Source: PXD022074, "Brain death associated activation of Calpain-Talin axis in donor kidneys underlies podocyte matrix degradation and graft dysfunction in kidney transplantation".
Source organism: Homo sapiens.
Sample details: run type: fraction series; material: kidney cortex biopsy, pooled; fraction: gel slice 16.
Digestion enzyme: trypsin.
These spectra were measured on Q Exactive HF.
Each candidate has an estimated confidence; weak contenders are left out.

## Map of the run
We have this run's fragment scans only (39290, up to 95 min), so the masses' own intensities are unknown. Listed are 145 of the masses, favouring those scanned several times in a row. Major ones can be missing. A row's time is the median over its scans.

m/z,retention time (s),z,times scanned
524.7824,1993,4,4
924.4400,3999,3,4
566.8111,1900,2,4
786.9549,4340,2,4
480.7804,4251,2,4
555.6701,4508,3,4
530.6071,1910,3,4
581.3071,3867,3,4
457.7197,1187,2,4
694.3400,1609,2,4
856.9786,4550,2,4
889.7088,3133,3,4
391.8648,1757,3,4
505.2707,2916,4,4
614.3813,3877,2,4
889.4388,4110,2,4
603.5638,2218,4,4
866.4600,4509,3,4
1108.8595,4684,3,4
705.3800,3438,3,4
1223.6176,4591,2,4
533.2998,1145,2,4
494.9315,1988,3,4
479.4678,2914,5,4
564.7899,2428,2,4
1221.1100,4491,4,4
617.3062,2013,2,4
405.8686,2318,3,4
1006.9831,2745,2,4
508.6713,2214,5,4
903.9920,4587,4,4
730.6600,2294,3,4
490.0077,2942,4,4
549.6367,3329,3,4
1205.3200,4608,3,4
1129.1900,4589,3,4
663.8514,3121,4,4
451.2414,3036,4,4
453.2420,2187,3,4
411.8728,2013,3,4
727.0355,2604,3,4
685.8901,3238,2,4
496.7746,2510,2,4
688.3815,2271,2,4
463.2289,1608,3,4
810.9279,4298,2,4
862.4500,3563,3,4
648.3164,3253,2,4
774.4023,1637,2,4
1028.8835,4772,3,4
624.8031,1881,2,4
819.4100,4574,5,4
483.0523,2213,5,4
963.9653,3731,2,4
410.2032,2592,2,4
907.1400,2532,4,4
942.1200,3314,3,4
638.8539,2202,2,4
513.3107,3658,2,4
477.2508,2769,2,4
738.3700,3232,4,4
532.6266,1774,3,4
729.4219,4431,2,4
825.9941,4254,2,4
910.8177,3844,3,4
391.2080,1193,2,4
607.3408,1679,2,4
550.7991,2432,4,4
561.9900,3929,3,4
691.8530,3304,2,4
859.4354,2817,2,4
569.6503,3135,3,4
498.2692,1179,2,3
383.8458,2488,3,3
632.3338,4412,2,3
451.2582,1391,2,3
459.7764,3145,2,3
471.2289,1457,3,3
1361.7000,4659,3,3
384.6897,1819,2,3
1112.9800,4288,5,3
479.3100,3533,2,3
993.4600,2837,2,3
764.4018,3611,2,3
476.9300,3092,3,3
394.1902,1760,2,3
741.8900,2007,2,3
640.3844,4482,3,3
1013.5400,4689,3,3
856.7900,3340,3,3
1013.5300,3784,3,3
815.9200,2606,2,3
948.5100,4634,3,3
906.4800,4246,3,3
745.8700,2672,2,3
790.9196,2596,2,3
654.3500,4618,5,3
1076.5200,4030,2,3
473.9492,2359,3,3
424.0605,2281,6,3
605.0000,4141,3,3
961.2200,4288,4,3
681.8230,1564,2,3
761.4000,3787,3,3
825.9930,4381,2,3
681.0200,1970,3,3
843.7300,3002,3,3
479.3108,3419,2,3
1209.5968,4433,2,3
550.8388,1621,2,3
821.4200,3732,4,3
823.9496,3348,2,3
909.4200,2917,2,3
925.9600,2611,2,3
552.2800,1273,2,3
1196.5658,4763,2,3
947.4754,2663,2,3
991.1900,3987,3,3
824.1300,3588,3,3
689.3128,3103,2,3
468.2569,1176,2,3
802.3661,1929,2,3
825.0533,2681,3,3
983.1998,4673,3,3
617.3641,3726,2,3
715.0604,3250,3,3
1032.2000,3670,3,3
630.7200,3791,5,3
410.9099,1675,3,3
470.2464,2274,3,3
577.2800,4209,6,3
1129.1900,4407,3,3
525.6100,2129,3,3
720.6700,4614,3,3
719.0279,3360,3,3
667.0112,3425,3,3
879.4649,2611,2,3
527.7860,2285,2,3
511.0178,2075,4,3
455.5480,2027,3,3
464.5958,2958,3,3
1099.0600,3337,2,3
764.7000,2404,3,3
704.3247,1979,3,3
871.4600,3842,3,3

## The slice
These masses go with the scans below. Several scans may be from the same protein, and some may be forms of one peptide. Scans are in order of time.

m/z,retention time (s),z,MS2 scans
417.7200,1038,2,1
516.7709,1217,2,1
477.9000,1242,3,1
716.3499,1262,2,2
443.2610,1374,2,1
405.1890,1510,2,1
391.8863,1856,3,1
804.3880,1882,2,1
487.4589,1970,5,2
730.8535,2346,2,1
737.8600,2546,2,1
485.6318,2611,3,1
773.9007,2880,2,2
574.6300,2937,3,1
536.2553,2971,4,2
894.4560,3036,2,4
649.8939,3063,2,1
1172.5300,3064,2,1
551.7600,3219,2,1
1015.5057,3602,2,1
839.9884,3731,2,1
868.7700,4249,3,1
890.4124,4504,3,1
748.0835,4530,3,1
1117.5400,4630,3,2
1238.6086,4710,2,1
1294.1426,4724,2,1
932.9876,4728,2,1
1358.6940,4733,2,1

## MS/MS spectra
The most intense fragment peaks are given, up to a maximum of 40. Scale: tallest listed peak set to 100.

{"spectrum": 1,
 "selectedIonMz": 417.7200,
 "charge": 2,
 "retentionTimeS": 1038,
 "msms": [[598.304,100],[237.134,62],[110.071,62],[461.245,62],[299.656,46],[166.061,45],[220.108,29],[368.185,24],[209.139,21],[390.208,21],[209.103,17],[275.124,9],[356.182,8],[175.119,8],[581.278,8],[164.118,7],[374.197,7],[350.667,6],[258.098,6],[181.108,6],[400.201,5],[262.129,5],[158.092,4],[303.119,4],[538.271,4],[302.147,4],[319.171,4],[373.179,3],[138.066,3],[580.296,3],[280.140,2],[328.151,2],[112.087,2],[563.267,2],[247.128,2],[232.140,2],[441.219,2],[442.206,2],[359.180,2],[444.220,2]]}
ID: VHHAASGR - firm, 99%
From: Galactose mutarotase (GALM, Q96C23)
Ions assigned: 175.119 = y1; 232.140 = y2; 319.171 = y3; 390.208 = y4; 461.245 = y5; 598.304 = y6; 299.656 = y6^2+; 368.185 = y7^2+; 237.134 = b2; 374.197 = b3; 158.092 = y1-17; 302.147 = y3-17; 373.179 = y4-17; 444.220 = y5-17; 580.296 = y6-18; 581.278 = y6-17; 359.180 = y7-18^2+; 356.182 = b3-18; 209.139 = a2; 181.108 = int. HA-28; 209.103 = int. HA; 247.128 = int. HH-28; 275.124 = int. HH; 280.140 = int. HAA; 110.071 = Imm-H; 112.087 = Imm-R-17

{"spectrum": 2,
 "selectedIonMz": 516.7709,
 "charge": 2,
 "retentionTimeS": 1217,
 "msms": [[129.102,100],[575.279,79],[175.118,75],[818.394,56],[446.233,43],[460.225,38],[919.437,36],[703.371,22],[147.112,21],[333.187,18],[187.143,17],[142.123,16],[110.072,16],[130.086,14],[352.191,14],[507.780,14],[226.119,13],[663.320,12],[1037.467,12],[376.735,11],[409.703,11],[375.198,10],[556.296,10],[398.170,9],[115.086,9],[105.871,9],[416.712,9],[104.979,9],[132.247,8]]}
ID: ITDKEAAER - firm, 99%
From: Regulation of nuclear pre-mRNA domain-containing protein 1B (RPRD1B, Q9NQG5)
Ions assigned: 175.118 = y1; 375.198 = y3; 446.233 = y4; 575.279 = y5; 703.371 = y6; 352.191 = y6^2+; 818.394 = y7; 409.703 = y7^2+; 919.437 = y8; 460.225 = y8^2+; 187.143 = a2

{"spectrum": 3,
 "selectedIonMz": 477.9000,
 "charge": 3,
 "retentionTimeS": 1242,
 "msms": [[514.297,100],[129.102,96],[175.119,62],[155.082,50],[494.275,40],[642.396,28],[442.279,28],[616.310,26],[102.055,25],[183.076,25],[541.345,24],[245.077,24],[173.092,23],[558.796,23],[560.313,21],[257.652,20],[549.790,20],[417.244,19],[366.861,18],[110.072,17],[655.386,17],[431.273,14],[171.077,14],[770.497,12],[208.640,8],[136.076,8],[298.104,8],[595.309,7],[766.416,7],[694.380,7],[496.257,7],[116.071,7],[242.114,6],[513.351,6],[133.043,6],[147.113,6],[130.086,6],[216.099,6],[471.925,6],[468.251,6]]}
ID: EADEGC[Carbamidomethyl]KKPLER - firm, 99%
From: Regulation of nuclear pre-mRNA domain-containing protein 1B (RPRD1B, Q9NQG5)
Ions assigned: 175.119 = y1; 417.244 = y3; 514.297 = y4; 257.652 = y4^2+; 642.396 = y5; 770.497 = y6; 494.275 = y8^2+; 558.796 = y9^2+; 616.310 = y10^2+; 549.790 = y9-18^2+; 183.076 = b2-18; 298.104 = b3-18; 102.055 = a1; 173.092 = a2; 245.077 = int. DE; 133.043 = Imm-C(cam)

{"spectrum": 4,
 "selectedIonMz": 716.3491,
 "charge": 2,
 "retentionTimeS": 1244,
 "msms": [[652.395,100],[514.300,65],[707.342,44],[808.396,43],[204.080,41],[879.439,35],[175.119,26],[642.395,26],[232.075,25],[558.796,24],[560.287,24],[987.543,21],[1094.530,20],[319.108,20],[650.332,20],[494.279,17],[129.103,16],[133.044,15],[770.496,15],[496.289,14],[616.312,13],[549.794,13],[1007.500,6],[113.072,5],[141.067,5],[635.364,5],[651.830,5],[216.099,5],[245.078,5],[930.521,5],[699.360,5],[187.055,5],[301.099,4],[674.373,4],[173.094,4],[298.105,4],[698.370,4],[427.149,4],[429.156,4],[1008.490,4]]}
The same neutral mass as scan 3, in a different charge state and at about the same time. Recurring here: scan 3's y1, y4, y5, y6, y8^2+, y9^2+ and y10^2+.
ID: EADEGC[Carbamidomethyl]KKPLER - firm, 99%
From: Regulation of nuclear pre-mRNA domain-containing protein 1B (RPRD1B, Q9NQG5)
Ions assigned: 175.119 = y1; 514.300 = y4; 642.395 = y5; 770.496 = y6; 930.521 = y7; 987.543 = y8; 494.279 = y8^2+; 558.796 = y9^2+; 616.312 = y10^2+; 651.830 = y11^2+; 496.289 = y4-18; 549.794 = y9-18^2+; 298.105 = b3-18; 427.149 = b4-18; 173.094 = a2; 707.342 = precursor-18^2+; 245.078 = int. DE; 133.044 = Imm-C(cam)

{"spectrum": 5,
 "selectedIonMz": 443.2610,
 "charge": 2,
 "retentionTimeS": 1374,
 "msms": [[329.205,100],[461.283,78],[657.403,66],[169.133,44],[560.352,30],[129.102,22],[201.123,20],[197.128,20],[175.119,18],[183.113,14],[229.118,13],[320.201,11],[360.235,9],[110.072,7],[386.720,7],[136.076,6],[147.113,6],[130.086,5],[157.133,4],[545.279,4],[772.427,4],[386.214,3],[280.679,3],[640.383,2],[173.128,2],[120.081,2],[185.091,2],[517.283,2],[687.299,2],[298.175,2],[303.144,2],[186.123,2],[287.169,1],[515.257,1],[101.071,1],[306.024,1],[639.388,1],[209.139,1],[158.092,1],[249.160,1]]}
ID: LDPVTGKR - firm, 99%
From: Regucalcin (RGN, Q15493)
Ions assigned: 175.119 = y1; 360.235 = y3; 461.283 = y4; 560.352 = y5; 280.679 = y5^2+; 657.403 = y6; 329.205 = y6^2+; 772.427 = y7; 386.720 = y7^2+; 229.118 = b2; 158.092 = y1-17; 639.388 = y6-18; 640.383 = y6-17; 320.201 = y6-18^2+; 201.123 = a2; 298.175 = a3; 169.133 = int. PV-28; 186.123 = int. GK; 197.128 = int. PV; 287.169 = int. TGK

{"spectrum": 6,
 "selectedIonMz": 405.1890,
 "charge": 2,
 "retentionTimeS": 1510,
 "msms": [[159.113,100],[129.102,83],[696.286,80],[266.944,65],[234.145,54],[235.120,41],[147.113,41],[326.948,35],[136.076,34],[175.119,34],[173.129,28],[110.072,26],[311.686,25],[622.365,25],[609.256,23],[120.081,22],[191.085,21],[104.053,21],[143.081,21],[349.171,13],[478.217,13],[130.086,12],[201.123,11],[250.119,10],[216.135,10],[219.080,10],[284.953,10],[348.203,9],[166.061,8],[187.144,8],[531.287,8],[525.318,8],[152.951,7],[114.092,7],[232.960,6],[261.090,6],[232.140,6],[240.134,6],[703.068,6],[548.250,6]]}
ID: LSMEDSK - firm, 99%
From: Regulation of nuclear pre-mRNA domain-containing protein 1B (RPRD1B, Q9NQG5)
Ions assigned: 147.113 = y1; 234.145 = y2; 349.171 = y3; 478.217 = y4; 609.256 = y5; 696.286 = y6; 201.123 = b2; 129.102 = y1-18; 130.086 = y1-17; 216.135 = y2-18; 173.129 = a2; 104.053 = Imm-M

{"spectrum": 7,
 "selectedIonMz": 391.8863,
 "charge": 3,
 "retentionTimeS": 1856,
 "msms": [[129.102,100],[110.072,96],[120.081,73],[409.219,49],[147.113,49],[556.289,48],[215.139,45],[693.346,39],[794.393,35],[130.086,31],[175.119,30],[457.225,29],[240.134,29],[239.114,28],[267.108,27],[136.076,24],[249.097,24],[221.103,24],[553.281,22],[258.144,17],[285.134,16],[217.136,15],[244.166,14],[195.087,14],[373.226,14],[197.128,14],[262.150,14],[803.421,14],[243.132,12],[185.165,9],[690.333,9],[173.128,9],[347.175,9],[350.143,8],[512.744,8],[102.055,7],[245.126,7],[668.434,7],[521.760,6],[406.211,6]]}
ID: LEKLHFMQK - firm, 99%
From: Sideroflexin-2 (SFXN2, Q96NB2)
Ions assigned: 147.113 = y1; 406.211 = y3; 553.281 = y4; 690.333 = y5; 803.421 = y6; 243.132 = b2; 129.102 = y1-18; 130.086 = y1-17; 258.144 = y2-17; 215.139 = a2; 102.055 = Imm-E; 110.072 = Imm-H; 120.081 = Imm-F

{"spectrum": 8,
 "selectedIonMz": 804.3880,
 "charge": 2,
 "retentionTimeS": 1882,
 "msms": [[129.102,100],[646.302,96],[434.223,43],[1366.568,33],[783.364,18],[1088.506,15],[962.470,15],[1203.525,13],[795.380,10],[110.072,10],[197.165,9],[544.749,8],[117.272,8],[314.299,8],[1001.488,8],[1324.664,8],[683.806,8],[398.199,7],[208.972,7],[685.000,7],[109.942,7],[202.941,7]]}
ID: KLYDSAFHPDTGEK - firm, 99%
From: Sideroflexin-2 (SFXN2, Q96NB2)
Ions assigned: 434.223 = y4; 646.302 = y6; 783.364 = y7; 1001.488 = y9; 1088.506 = y10; 544.749 = y10^2+; 1203.525 = y11; 1366.568 = y12; 683.806 = y12^2+; 962.470 = b8; 129.102 = y1-18; 795.380 = precursor-18^2+; 110.072 = Imm-H

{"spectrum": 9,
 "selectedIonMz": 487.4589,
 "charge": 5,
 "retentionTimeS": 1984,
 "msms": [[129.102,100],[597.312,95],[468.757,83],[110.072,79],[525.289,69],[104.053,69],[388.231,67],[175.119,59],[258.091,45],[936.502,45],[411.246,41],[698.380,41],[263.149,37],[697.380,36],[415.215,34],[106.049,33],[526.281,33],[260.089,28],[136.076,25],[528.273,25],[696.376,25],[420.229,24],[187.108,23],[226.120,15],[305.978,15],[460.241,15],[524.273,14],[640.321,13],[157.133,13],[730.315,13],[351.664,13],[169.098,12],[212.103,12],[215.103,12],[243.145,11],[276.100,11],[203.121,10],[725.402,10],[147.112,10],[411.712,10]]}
ID: VDGKEYHLAINKEPNSLHGGVR - good, 90%
From: Galactose mutarotase (GALM, Q96C23)
Ions assigned: 175.119 = y1; 388.231 = y4; 525.289 = y5; 263.149 = y5^2+; 725.402 = y7; 420.229 = y8^2+; 936.502 = y9; 468.757 = y9^2+; 215.103 = b2; 411.712 = y8-17^2+; 460.241 = y9-17^2+; 524.273 = y10-18^2+; 187.108 = a2; 212.103 = int. PN; 243.145 = int. NK; 110.072 = Imm-H; 136.076 = Imm-Y

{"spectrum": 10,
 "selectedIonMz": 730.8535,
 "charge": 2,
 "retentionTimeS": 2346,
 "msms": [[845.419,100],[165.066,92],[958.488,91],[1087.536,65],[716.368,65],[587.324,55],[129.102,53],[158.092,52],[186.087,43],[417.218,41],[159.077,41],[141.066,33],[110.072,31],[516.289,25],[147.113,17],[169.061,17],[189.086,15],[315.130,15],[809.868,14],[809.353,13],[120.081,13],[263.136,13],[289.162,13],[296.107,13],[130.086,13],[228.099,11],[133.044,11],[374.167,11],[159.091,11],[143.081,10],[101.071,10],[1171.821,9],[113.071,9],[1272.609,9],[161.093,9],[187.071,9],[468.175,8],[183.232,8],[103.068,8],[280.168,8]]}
ID: STGQELEEAVQNR - firm, 99%
From: Annexin A9 (ANXA9, O76027)
Ions assigned: 289.162 = y2; 417.218 = y3; 516.289 = y4; 587.324 = y5; 716.368 = y6; 845.419 = y7; 958.488 = y8; 1087.536 = y9; 1272.609 = y11; 189.086 = b2; 374.167 = b4; 158.092 = y1-17; 228.099 = b3-18; 161.093 = a2; 141.066 = int. TG-18; 159.077 = int. TG; 186.087 = int. GQ; 315.130 = int. GQE; 101.071 = Imm-Q

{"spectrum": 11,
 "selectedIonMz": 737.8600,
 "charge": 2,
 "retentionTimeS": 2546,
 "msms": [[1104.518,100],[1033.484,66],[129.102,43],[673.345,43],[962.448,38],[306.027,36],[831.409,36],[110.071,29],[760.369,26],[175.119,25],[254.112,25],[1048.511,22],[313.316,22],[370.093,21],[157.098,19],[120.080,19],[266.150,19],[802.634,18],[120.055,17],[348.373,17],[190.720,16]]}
ID: SPSVAAMASPQLC[Carbamidomethyl]R - firm, 99%
From: Isoform 2 of 3-mercaptopyruvate sulfurtransferase (MPST, P25325-2)
Ions assigned: 175.119 = y1; 673.345 = y5; 760.369 = y6; 831.409 = y7; 962.448 = y8; 1033.484 = y9; 1104.518 = y10; 254.112 = b3-18; 157.098 = a2

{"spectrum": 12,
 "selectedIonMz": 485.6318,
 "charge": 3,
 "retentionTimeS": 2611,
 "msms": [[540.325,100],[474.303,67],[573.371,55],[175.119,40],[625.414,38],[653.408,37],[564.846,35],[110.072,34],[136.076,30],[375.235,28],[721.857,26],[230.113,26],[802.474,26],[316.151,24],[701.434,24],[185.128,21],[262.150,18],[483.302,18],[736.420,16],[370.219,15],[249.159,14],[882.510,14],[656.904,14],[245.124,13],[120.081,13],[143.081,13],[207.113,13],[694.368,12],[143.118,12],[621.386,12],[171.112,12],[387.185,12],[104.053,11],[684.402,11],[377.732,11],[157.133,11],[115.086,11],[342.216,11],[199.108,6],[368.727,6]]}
ID: RAAAIGITQVVISR - firm, 99%
From: Sideroflexin-2 (SFXN2, Q96NB2)
Ions assigned: 175.119 = y1; 262.150 = y2; 375.235 = y3; 474.303 = y4; 573.371 = y5; 701.434 = y6; 802.474 = y7; 370.219 = b4; 483.302 = b5; 540.325 = b6; 653.408 = b7; 377.732 = b8^2+; 882.510 = b9; 245.124 = y2-17; 684.402 = y6-17; 342.216 = y6-18^2+; 368.727 = b8-18^2+; 625.414 = a7; 115.086 = int. AA-28; 143.081 = int. AA; 143.118 = int. IG-28; 157.133 = int. AI-28; 171.112 = int. IG; 185.128 = int. AI; 230.113 = int. TQ

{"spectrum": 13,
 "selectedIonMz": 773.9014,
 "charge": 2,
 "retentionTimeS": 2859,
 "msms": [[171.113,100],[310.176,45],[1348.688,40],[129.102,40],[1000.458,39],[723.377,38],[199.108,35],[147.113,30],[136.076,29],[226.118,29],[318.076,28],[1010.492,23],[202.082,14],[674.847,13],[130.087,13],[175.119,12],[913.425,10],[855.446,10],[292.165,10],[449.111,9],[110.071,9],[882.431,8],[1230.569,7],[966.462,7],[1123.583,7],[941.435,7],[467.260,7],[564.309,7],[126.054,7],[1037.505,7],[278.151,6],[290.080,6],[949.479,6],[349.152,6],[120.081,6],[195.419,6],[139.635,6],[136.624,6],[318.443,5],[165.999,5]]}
ID: TPPQLQEC[Carbamidomethyl]LAVYK - firm, 99%
From: Annexin A9 (ANXA9, O76027)
Ions assigned: 147.113 = y1; 310.176 = y2; 882.431 = y7; 1010.492 = y8; 1123.583 = y9; 1348.688 = y11; 674.847 = y11^2+; 723.377 = y12^2+; 199.108 = b2; 129.102 = y1-18; 130.087 = y1-17; 292.165 = y2-18; 278.151 = b3-18; 171.113 = a2; 226.118 = int. PQ; 290.080 = int. EC[Carbamidomethyl]; 467.260 = int. PQLQ; 136.076 = Imm-Y

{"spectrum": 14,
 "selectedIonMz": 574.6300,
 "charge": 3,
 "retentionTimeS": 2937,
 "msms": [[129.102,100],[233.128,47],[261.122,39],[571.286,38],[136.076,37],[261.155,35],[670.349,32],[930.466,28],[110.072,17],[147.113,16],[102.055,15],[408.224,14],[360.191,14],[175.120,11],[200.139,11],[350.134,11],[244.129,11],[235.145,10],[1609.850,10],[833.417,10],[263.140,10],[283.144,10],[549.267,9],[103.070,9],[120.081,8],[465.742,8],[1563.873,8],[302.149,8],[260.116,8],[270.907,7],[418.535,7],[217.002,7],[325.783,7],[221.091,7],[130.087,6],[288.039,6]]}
ID: AKYGELEPYVYFNK isolated at M+1 - firm, 99%
From: Sideroflexin-2 (SFXN2, Q96NB2)
Ions assigned: 147.113 = y1; 261.155 = y2; 408.224 = y3; 571.286 = y4; 670.349 = y5; 833.417 = y6; 930.466 = y7; 465.742 = y7^2+; 200.139 = b2; 549.267 = b5; 129.102 = y1-18; 130.087 = y1-17; 244.129 = y2-17; 221.091 = int. YG; 233.128 = int. PY-28; 235.145 = int. YV-28; 261.122 = int. PY; 263.140 = int. YV; 350.134 = int. YGE; 360.191 = int. PYV; 102.055 = Imm-E; 120.081 = Imm-F; 136.076 = Imm-Y

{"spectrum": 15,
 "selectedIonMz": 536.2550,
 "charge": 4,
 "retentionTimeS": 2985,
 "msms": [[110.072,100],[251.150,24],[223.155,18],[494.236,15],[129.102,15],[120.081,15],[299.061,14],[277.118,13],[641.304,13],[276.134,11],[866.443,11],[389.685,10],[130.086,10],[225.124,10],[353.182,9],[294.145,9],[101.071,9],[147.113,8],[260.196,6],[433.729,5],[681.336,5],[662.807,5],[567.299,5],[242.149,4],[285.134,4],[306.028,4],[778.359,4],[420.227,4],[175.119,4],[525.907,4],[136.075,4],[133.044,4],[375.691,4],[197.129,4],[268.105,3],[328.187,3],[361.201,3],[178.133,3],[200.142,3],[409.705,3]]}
ID: HLQDFHLNGFDHNFC[Carbamidomethyl]LK - firm, 99%
From: Galactose mutarotase (GALM, Q96C23)
Ions assigned: 147.113 = y1; 260.196 = y2; 420.227 = y3; 567.299 = y4; 681.336 = y5; 409.705 = y6^2+; 251.150 = b2; 494.236 = b4; 641.304 = b5; 778.359 = b6; 389.685 = b6^2+; 662.807 = b11^2+; 525.907 = b13^3+; 129.102 = y1-18; 130.086 = y1-17; 361.201 = b3-18; 223.155 = a2; 242.149 = int. LQ; 285.134 = int. FH; 101.071 = Imm-Q; 110.072 = Imm-H; 120.081 = Imm-F; 133.044 = Imm-C(cam)

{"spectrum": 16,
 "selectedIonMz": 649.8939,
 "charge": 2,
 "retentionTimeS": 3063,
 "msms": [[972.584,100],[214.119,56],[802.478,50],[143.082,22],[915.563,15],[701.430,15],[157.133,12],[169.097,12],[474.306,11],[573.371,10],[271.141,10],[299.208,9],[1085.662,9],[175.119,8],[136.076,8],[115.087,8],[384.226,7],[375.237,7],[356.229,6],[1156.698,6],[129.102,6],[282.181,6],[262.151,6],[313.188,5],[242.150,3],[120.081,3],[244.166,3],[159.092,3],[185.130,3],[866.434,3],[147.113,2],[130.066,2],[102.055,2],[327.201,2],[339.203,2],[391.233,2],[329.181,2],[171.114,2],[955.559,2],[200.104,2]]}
Relative to scan 12, the neutral mass is about 156.10 Da lighter. The peaks in common include scan 12's y1, y2, y3, y4, y5, y6 and y7. Shifted by that mass: scan 12's b4 to 214.119 (b3 here), b5 to 327.201 (b4 here), b6 to 384.226 (b5 here).
ID: AAAIGITQVVISR - firm, 99%
From: Sideroflexin-2 (SFXN2, Q96NB2)
Ions assigned: 175.119 = y1; 262.151 = y2; 375.237 = y3; 474.306 = y4; 573.371 = y5; 701.430 = y6; 802.478 = y7; 915.563 = y8; 972.584 = y9; 1085.662 = y10; 1156.698 = y11; 143.082 = b2; 214.119 = b3; 327.201 = b4; 384.226 = b5; 955.559 = y9-17; 115.087 = a2; 299.208 = a4; 356.229 = a5; 157.133 = int. AI-28; 171.114 = int. IG; 185.130 = int. AI; 242.150 = int. AIG; 313.188 = int. AAIG; 329.181 = int. TQV

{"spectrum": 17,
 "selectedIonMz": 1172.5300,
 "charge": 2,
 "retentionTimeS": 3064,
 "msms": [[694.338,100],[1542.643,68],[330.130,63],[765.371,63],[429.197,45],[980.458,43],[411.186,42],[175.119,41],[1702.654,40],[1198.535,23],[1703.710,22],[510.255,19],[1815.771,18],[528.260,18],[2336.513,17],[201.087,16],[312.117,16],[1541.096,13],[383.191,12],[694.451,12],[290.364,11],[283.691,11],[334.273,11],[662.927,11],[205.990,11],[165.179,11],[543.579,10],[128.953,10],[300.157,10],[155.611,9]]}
ID: unidentified

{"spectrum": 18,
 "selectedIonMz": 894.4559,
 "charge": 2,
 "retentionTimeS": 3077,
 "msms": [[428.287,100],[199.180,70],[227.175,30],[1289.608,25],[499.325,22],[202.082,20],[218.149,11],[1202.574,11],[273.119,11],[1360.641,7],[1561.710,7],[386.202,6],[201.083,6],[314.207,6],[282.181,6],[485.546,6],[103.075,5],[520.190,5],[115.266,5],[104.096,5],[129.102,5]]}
ID: no reliable match

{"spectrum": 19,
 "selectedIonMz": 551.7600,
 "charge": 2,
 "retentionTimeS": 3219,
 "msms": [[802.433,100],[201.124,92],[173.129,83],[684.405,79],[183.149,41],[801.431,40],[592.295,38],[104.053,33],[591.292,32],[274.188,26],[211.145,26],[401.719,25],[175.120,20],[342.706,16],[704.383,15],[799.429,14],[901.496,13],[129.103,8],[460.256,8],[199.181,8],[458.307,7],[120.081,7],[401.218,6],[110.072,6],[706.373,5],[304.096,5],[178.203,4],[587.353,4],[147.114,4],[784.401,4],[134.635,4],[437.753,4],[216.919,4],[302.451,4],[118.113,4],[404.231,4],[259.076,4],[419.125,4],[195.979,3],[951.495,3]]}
ID: DGMDPEGLLR - good, 90%
From: Regucalcin (RGN, Q15493)
Ions assigned: 175.120 = y1; 458.307 = y4; 587.353 = y5; 684.405 = y6; 342.706 = y6^2+; 799.429 = y7; 304.096 = b3; 419.125 = b4; 104.053 = Imm-M

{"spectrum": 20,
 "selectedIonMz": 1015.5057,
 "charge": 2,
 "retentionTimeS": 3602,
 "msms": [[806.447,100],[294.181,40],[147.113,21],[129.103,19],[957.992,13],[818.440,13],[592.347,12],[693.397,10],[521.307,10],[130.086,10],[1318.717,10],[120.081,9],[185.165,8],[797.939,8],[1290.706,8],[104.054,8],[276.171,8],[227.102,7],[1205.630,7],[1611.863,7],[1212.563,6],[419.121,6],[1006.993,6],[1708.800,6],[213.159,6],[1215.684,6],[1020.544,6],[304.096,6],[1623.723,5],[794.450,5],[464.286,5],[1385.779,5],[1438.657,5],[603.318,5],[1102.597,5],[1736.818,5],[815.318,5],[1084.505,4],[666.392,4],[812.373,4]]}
Relative to scan 19, this peptide measures about 927.49 Da heavier. Shared peaks include scan 19's b3 and b4. Moved by the same mass, divided by the ion's charge: scan 19's y1 to 1102.597 (y10 here), y4 to 1385.779 (y13 here), y6 to 1611.863 (y15 here), y6^2+ to 806.447 (y15^2+ here).
ID: DGMDPEGLLRQPEAGGIFK - firm, 99%
From: Regucalcin (RGN, Q15493)
Ions assigned: 147.113 = y1; 294.181 = y2; 464.286 = y4; 521.307 = y5; 592.347 = y6; 818.440 = y8; 1102.597 = y10; 1215.684 = y11; 1385.779 = y13; 693.397 = y13^2+; 1611.863 = y15; 806.447 = y15^2+; 957.992 = y18^2+; 304.096 = b3; 419.121 = b4; 815.318 = b8; 1084.505 = b10; 1212.563 = b11; 1438.657 = b13; 1623.723 = b16; 812.373 = b16^2+; 1736.818 = b17; 129.103 = y1-18; 130.086 = y1-17; 276.171 = y2-18; 797.939 = y15-17^2+; 1006.993 = precursor-17^2+; 227.102 = int. PE; 666.392 = int. PEGLLR; 104.054 = Imm-M; 120.081 = Imm-F

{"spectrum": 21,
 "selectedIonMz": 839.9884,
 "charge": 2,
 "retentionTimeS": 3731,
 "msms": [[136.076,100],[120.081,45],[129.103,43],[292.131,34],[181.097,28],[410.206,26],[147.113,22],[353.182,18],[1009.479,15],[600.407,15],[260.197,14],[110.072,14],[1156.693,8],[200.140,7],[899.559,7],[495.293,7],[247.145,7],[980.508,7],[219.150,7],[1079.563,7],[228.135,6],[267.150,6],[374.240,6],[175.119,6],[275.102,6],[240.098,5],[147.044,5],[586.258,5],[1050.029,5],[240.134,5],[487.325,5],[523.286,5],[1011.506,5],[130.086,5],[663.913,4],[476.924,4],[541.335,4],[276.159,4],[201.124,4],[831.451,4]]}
ID: [Gln->pyro-Glu]-QQLGIEKEAVLLNLK - firm, 99%
From: Large ribosomal subunit protein mL44 (MRPL44, Q9H9J2)
Ions assigned: 147.113 = y1; 260.197 = y2; 374.240 = y3; 487.325 = y4; 600.407 = y5; 899.559 = y8; 1156.693 = y10; 240.098 = b2; 353.182 = b3; 410.206 = b4; 523.286 = b5; 980.508 = b9; 1079.563 = b10; 129.103 = y1-18; 130.086 = y1-17; 495.293 = a5

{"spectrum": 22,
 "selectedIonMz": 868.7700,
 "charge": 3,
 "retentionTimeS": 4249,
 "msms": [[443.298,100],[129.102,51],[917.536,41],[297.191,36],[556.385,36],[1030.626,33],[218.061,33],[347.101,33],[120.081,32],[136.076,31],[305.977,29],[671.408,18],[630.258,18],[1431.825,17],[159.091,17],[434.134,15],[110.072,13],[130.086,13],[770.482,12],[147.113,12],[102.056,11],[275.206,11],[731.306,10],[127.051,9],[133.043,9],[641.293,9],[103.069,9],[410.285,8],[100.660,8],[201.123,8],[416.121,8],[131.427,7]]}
ID: C[Carbamidomethyl]GESPVWEEVSNSLLFVDIPAKK - firm, 99%
From: Regucalcin (RGN, Q15493)
Ions assigned: 147.113 = y1; 275.206 = y2; 443.298 = y4; 556.385 = y5; 671.408 = y6; 770.482 = y7; 917.536 = y8; 1030.626 = y9; 1431.825 = y13; 218.061 = b2; 347.101 = b3; 434.134 = b4; 630.258 = b6; 129.102 = y1-18; 130.086 = y1-17; 416.121 = b4-18; 133.043 = a1; 201.123 = int. SL; 297.191 = int. PAK; 641.293 = int. PVWEE; 102.056 = Imm-E; 120.081 = Imm-F; 159.091 = Imm-W

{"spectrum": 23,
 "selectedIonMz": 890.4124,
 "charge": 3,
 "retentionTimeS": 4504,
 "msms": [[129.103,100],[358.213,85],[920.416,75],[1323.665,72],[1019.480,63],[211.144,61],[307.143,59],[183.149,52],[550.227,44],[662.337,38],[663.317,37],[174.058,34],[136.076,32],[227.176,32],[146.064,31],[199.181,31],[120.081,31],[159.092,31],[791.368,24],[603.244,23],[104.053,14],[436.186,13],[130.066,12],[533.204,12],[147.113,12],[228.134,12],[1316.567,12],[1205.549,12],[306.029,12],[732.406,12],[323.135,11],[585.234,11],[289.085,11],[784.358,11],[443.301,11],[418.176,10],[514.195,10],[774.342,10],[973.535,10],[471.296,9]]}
ID: [Acetyl]-MDDKAFTKELDQWVEQLNEC[Carbamidomethyl]K - firm, 99%
From: Serine/threonine-protein phosphatase 2A catalytic subunit beta isoform (PPP2CB, P62714)
Ions assigned: 147.113 = y1; 307.143 = y2; 436.186 = y3; 550.227 = y4; 663.317 = y5; 791.368 = y6; 920.416 = y7; 1019.480 = y8; 1205.549 = y9; 174.058 = b1; 289.085 = b2; 603.244 = b5; 129.103 = y1-18; 418.176 = y3-18; 533.204 = y4-17; 774.342 = y6-17; 514.195 = b4-18; 585.234 = b5-18; 146.064 = a1; 228.134 = int. LN; 104.053 = Imm-M; 120.081 = Imm-F; 159.092 = Imm-W

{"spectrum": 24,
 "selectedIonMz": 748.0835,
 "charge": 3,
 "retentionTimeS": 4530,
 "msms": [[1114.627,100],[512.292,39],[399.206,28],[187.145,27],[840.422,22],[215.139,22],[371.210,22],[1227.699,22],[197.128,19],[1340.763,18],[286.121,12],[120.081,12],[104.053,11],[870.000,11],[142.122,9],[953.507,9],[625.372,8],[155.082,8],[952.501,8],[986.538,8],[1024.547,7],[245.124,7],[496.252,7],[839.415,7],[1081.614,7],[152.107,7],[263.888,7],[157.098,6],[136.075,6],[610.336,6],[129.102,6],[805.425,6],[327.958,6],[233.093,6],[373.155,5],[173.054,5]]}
ID: ITMSAPGMILLPVIMERLEK - good, 90%
From: Sideroflexin-2 (SFXN2, Q96NB2)
Ions assigned: 805.425 = y6; 1114.627 = y9; 1227.699 = y10; 870.000 = y15^2+; 215.139 = b2; 129.102 = y1-18; 197.128 = b2-18; 187.145 = a2; 155.082 = int. PG; 233.093 = int. TM; 286.121 = int. PGM; 399.206 = int. PGMI; 512.292 = int. PGMIL; 625.372 = int. PGMILL; 104.053 = Imm-M

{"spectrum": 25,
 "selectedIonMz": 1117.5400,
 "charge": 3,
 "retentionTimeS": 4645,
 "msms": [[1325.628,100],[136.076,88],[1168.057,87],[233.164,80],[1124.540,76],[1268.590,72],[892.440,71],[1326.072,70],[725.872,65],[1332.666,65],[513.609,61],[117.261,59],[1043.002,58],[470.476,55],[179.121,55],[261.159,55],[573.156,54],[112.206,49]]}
ID: IFYYIDSLSYSVDAFDYDLQTGQISNRR isolated at M+1 - good, 90%
From: Regucalcin (RGN, Q15493)
Ions assigned: 725.872 = y12^2+; 892.440 = y15^2+; 1043.002 = y18^2+; 1124.540 = y19^2+; 1168.057 = y20^2+; 1325.628 = y23^2+; 261.159 = b2; 233.164 = a2; 136.076 = Imm-Y

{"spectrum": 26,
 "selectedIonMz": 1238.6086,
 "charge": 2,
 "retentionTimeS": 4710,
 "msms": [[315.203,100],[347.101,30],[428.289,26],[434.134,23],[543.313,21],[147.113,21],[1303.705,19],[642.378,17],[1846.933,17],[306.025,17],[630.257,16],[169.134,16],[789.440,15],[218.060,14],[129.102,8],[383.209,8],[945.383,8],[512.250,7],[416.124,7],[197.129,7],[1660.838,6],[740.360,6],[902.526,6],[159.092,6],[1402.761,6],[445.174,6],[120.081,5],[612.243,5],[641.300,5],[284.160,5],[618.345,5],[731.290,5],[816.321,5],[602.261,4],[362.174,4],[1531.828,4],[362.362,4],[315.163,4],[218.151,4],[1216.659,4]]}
Against scan 22, the neutral mass is about 128.09 Da lighter. Shared peaks include that scan's b2, b3, b4, b6 and y1. Moved by the same mass: that scan's y5 to 428.289 (y4 here), y6 to 543.313 (y5 here), y8 to 789.440 (y7 here), y9 to 902.526 (y8 here).
ID: C[Carbamidomethyl]GESPVWEEVSNSLLFVDIPAK - firm, 99%
From: Regucalcin (RGN, Q15493)
Ions assigned: 147.113 = y1; 218.151 = y2; 315.203 = y3; 428.289 = y4; 543.313 = y5; 642.378 = y6; 789.440 = y7; 902.526 = y8; 1303.705 = y12; 1531.828 = y14; 1846.933 = y16; 218.060 = b2; 347.101 = b3; 434.134 = b4; 630.257 = b6; 816.321 = b7; 945.383 = b8; 129.102 = y1-18; 416.124 = b4-18; 612.243 = b6-18; 602.261 = a6; 169.134 = int. PV-28; 197.129 = int. PV; 284.160 = int. SPV; 362.174 = int. FVD; 383.209 = int. PVW; 445.174 = int. WEE; 512.250 = int. PVWE; 740.360 = int. PVWEEV; 120.081 = Imm-F; 159.092 = Imm-W

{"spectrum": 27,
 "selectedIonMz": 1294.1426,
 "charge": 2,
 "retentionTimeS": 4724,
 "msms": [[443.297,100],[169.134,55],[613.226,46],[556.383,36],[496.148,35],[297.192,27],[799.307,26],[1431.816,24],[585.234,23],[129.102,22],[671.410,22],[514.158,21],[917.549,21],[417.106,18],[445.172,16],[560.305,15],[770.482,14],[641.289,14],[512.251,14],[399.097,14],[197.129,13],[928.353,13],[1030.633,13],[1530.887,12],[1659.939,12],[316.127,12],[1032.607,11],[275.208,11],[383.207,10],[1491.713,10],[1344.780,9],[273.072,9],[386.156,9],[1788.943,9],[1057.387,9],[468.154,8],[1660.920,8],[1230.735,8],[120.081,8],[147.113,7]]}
Relative to scan 22, the neutral mass is about 17.02 Da lighter. The peaks in common include that scan's y2, y4, y5, y6, y7, y8, y9 and y13. Moved by the same mass: scan 22's b4 to 417.106, b6 to 613.226.
ID: C[Pyro-carbamidomethyl]GESPVWEEVSNSLLFVDIPAKK - fair, 70%
From: Regucalcin (RGN, Q15493), if the peptide is right
Ions assigned: 147.113 = y1; 275.208 = y2; 443.297 = y4; 556.383 = y5; 671.410 = y6; 770.482 = y7; 917.549 = y8; 1030.633 = y9; 1230.735 = y11; 1344.780 = y12; 1431.816 = y13; 1530.887 = y14; 1659.939 = y15; 1788.943 = y16; 417.106 = b4; 514.158 = b5; 613.226 = b6; 799.307 = b7; 928.353 = b8; 1057.387 = b9; 129.102 = y1-18; 399.097 = b4-18; 496.148 = b5-18; 585.234 = a6; 169.134 = int. PV-28; 197.129 = int. PV; 297.192 = int. PAK; 316.127 = int. WE; 383.207 = int. PVW; 445.172 = int. WEE; 512.251 = int. PVWE; 641.289 = int. PVWEE; 120.081 = Imm-F

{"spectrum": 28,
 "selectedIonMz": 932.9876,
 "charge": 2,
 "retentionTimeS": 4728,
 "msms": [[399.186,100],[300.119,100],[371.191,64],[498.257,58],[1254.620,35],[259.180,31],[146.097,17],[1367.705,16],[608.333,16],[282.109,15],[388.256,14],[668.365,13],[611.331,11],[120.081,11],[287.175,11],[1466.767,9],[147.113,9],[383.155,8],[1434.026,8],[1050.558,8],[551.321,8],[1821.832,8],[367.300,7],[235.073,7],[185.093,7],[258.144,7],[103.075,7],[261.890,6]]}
ID: [Delta:H(2)C(2)]-ASDVVLGFAELEGYLQK - good, 90%
From: Galactose mutarotase (GALM, Q96C23)
Ions assigned: 147.113 = y1; 388.256 = y3; 551.321 = y4; 608.333 = y5; 1050.558 = y9; 1254.620 = y11; 1367.705 = y12; 1466.767 = y13; 185.093 = b2; 300.119 = b3; 399.186 = b4; 498.257 = b5; 611.331 = b6; 668.365 = b7; 258.144 = y2-17; 282.109 = b3-18; 371.191 = a4; 120.081 = Imm-F

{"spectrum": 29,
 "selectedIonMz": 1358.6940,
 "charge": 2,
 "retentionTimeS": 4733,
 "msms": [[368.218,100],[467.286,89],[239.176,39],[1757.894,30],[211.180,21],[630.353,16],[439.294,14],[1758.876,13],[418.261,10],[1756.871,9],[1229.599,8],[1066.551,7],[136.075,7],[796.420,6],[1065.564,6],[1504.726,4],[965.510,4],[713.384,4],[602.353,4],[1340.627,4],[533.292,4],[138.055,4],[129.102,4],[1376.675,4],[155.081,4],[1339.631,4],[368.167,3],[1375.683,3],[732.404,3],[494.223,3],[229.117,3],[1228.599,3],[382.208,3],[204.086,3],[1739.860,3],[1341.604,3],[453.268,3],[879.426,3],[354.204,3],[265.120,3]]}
ID: [Delta:H(2)C(2)]-VLEVYTTQPGVQFYTGNFLDGTLK - tentative, 40%
From: Galactose mutarotase (GALM, Q96C23), if the peptide is right
Ions assigned: 418.261 = y4; 533.292 = y5; 1065.564 = y10; 1228.599 = y11; 1375.683 = y12; 1756.871 = y16; 239.176 = b2; 368.218 = b3; 467.286 = b4; 630.353 = b5; 129.102 = y1-18; 1739.860 = y16-17; 713.384 = b6-18; 211.180 = a2; 439.294 = a4; 602.353 = a5; 155.081 = int. PG; 229.117 = int. EV; 265.120 = int. YT; 382.208 = int. QPGV; 494.223 = int. YTTQ; 136.075 = Imm-Y

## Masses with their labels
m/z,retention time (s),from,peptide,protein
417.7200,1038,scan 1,VHHAASGR,GALM
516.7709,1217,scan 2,ITDKEAAER,RPRD1B
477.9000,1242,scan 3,EADEGC[Carbamidomethyl]KKPLER,RPRD1B
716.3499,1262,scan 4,EADEGC[Carbamidomethyl]KKPLER,RPRD1B
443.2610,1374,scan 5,LDPVTGKR,RGN
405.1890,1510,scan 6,LSMEDSK,RPRD1B
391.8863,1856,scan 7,LEKLHFMQK,SFXN2
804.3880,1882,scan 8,KLYDSAFHPDTGEK,SFXN2
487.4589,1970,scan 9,VDGKEYHLAINKEPNSLHGGVR,GALM
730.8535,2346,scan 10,STGQELEEAVQNR,ANXA9
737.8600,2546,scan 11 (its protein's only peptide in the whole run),SPSVAAMASPQLC[Carbamidomethyl]R,MPST (rests on one peptide)
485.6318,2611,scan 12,RAAAIGITQVVISR,SFXN2
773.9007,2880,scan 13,TPPQLQEC[Carbamidomethyl]LAVYK,ANXA9
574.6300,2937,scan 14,AKYGELEPYVYFNK isolated at M+1,SFXN2
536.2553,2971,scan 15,HLQDFHLNGFDHNFC[Carbamidomethyl]LK,GALM
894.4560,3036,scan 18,unknown,-
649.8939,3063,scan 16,AAAIGITQVVISR,SFXN2
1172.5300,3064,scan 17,unknown,-
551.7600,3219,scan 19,DGMDPEGLLR,RGN
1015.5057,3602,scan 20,DGMDPEGLLRQPEAGGIFK,RGN
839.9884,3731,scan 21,[Gln->pyro-Glu]-QQLGIEKEAVLLNLK,MRPL44
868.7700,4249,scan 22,C[Carbamidomethyl]GESPVWEEVSNSLLFVDIPAKK,RGN
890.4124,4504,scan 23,[Acetyl]-MDDKAFTKELDQWVEQLNEC[Carbamidomethyl]K,PPP2CB
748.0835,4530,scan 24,ITMSAPGMILLPVIMERLEK,SFXN2
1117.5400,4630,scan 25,IFYYIDSLSYSVDAFDYDLQTGQISNRR isolated at M+1,RGN
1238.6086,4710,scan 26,C[Carbamidomethyl]GESPVWEEVSNSLLFVDIPAK,RGN
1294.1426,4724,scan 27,C[Pyro-carbamidomethyl]GESPVWEEVSNSLLFVDIPAKK (uncertain),"RGN, if the peptide is right"
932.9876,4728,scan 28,[Delta:H(2)C(2)]-ASDVVLGFAELEGYLQK,GALM
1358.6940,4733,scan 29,[Delta:H(2)C(2)]-VLEVYTTQPGVQFYTGNFLDGTLK (only a guess),"GALM, if the peptide is right"

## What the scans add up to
- Scans 1, 9, 15 and 28: 4 peptides of Galactose mutarotase (GALM, Q96C23). These scans cover residues 52-68, 90-111, 233-249 and 260-267 of its 342 residues. Scan 29 may belong here too.
- Scans 2, 3, 4 and 6: 3 peptides of Regulation of nuclear pre-mRNA domain-containing protein 1B (RPRD1B, Q9NQG5). These scans cover residues 95-106, 127-133 and 217-225 of its 326 residues.
- Scans 5, 19, 20, 22, 25 and 26: 6 peptides of Regucalcin (RGN, Q15493). These scans cover residues 16-38, 164-191, 227-234 and 265-283 of its 299 residues. Scan 27 may belong here too.
- Scans 7, 8, 12, 14, 16 and 24: 6 peptides of Sideroflexin-2 (SFXN2, Q96NB2). These scans cover residues 72-85, 219-258 and 307-320 of its 322 residues.
- Scans 10 and 13: 2 peptides of Annexin A9 (ANXA9, O76027). These scans cover residues 144-156 and 240-252 of its 345 residues.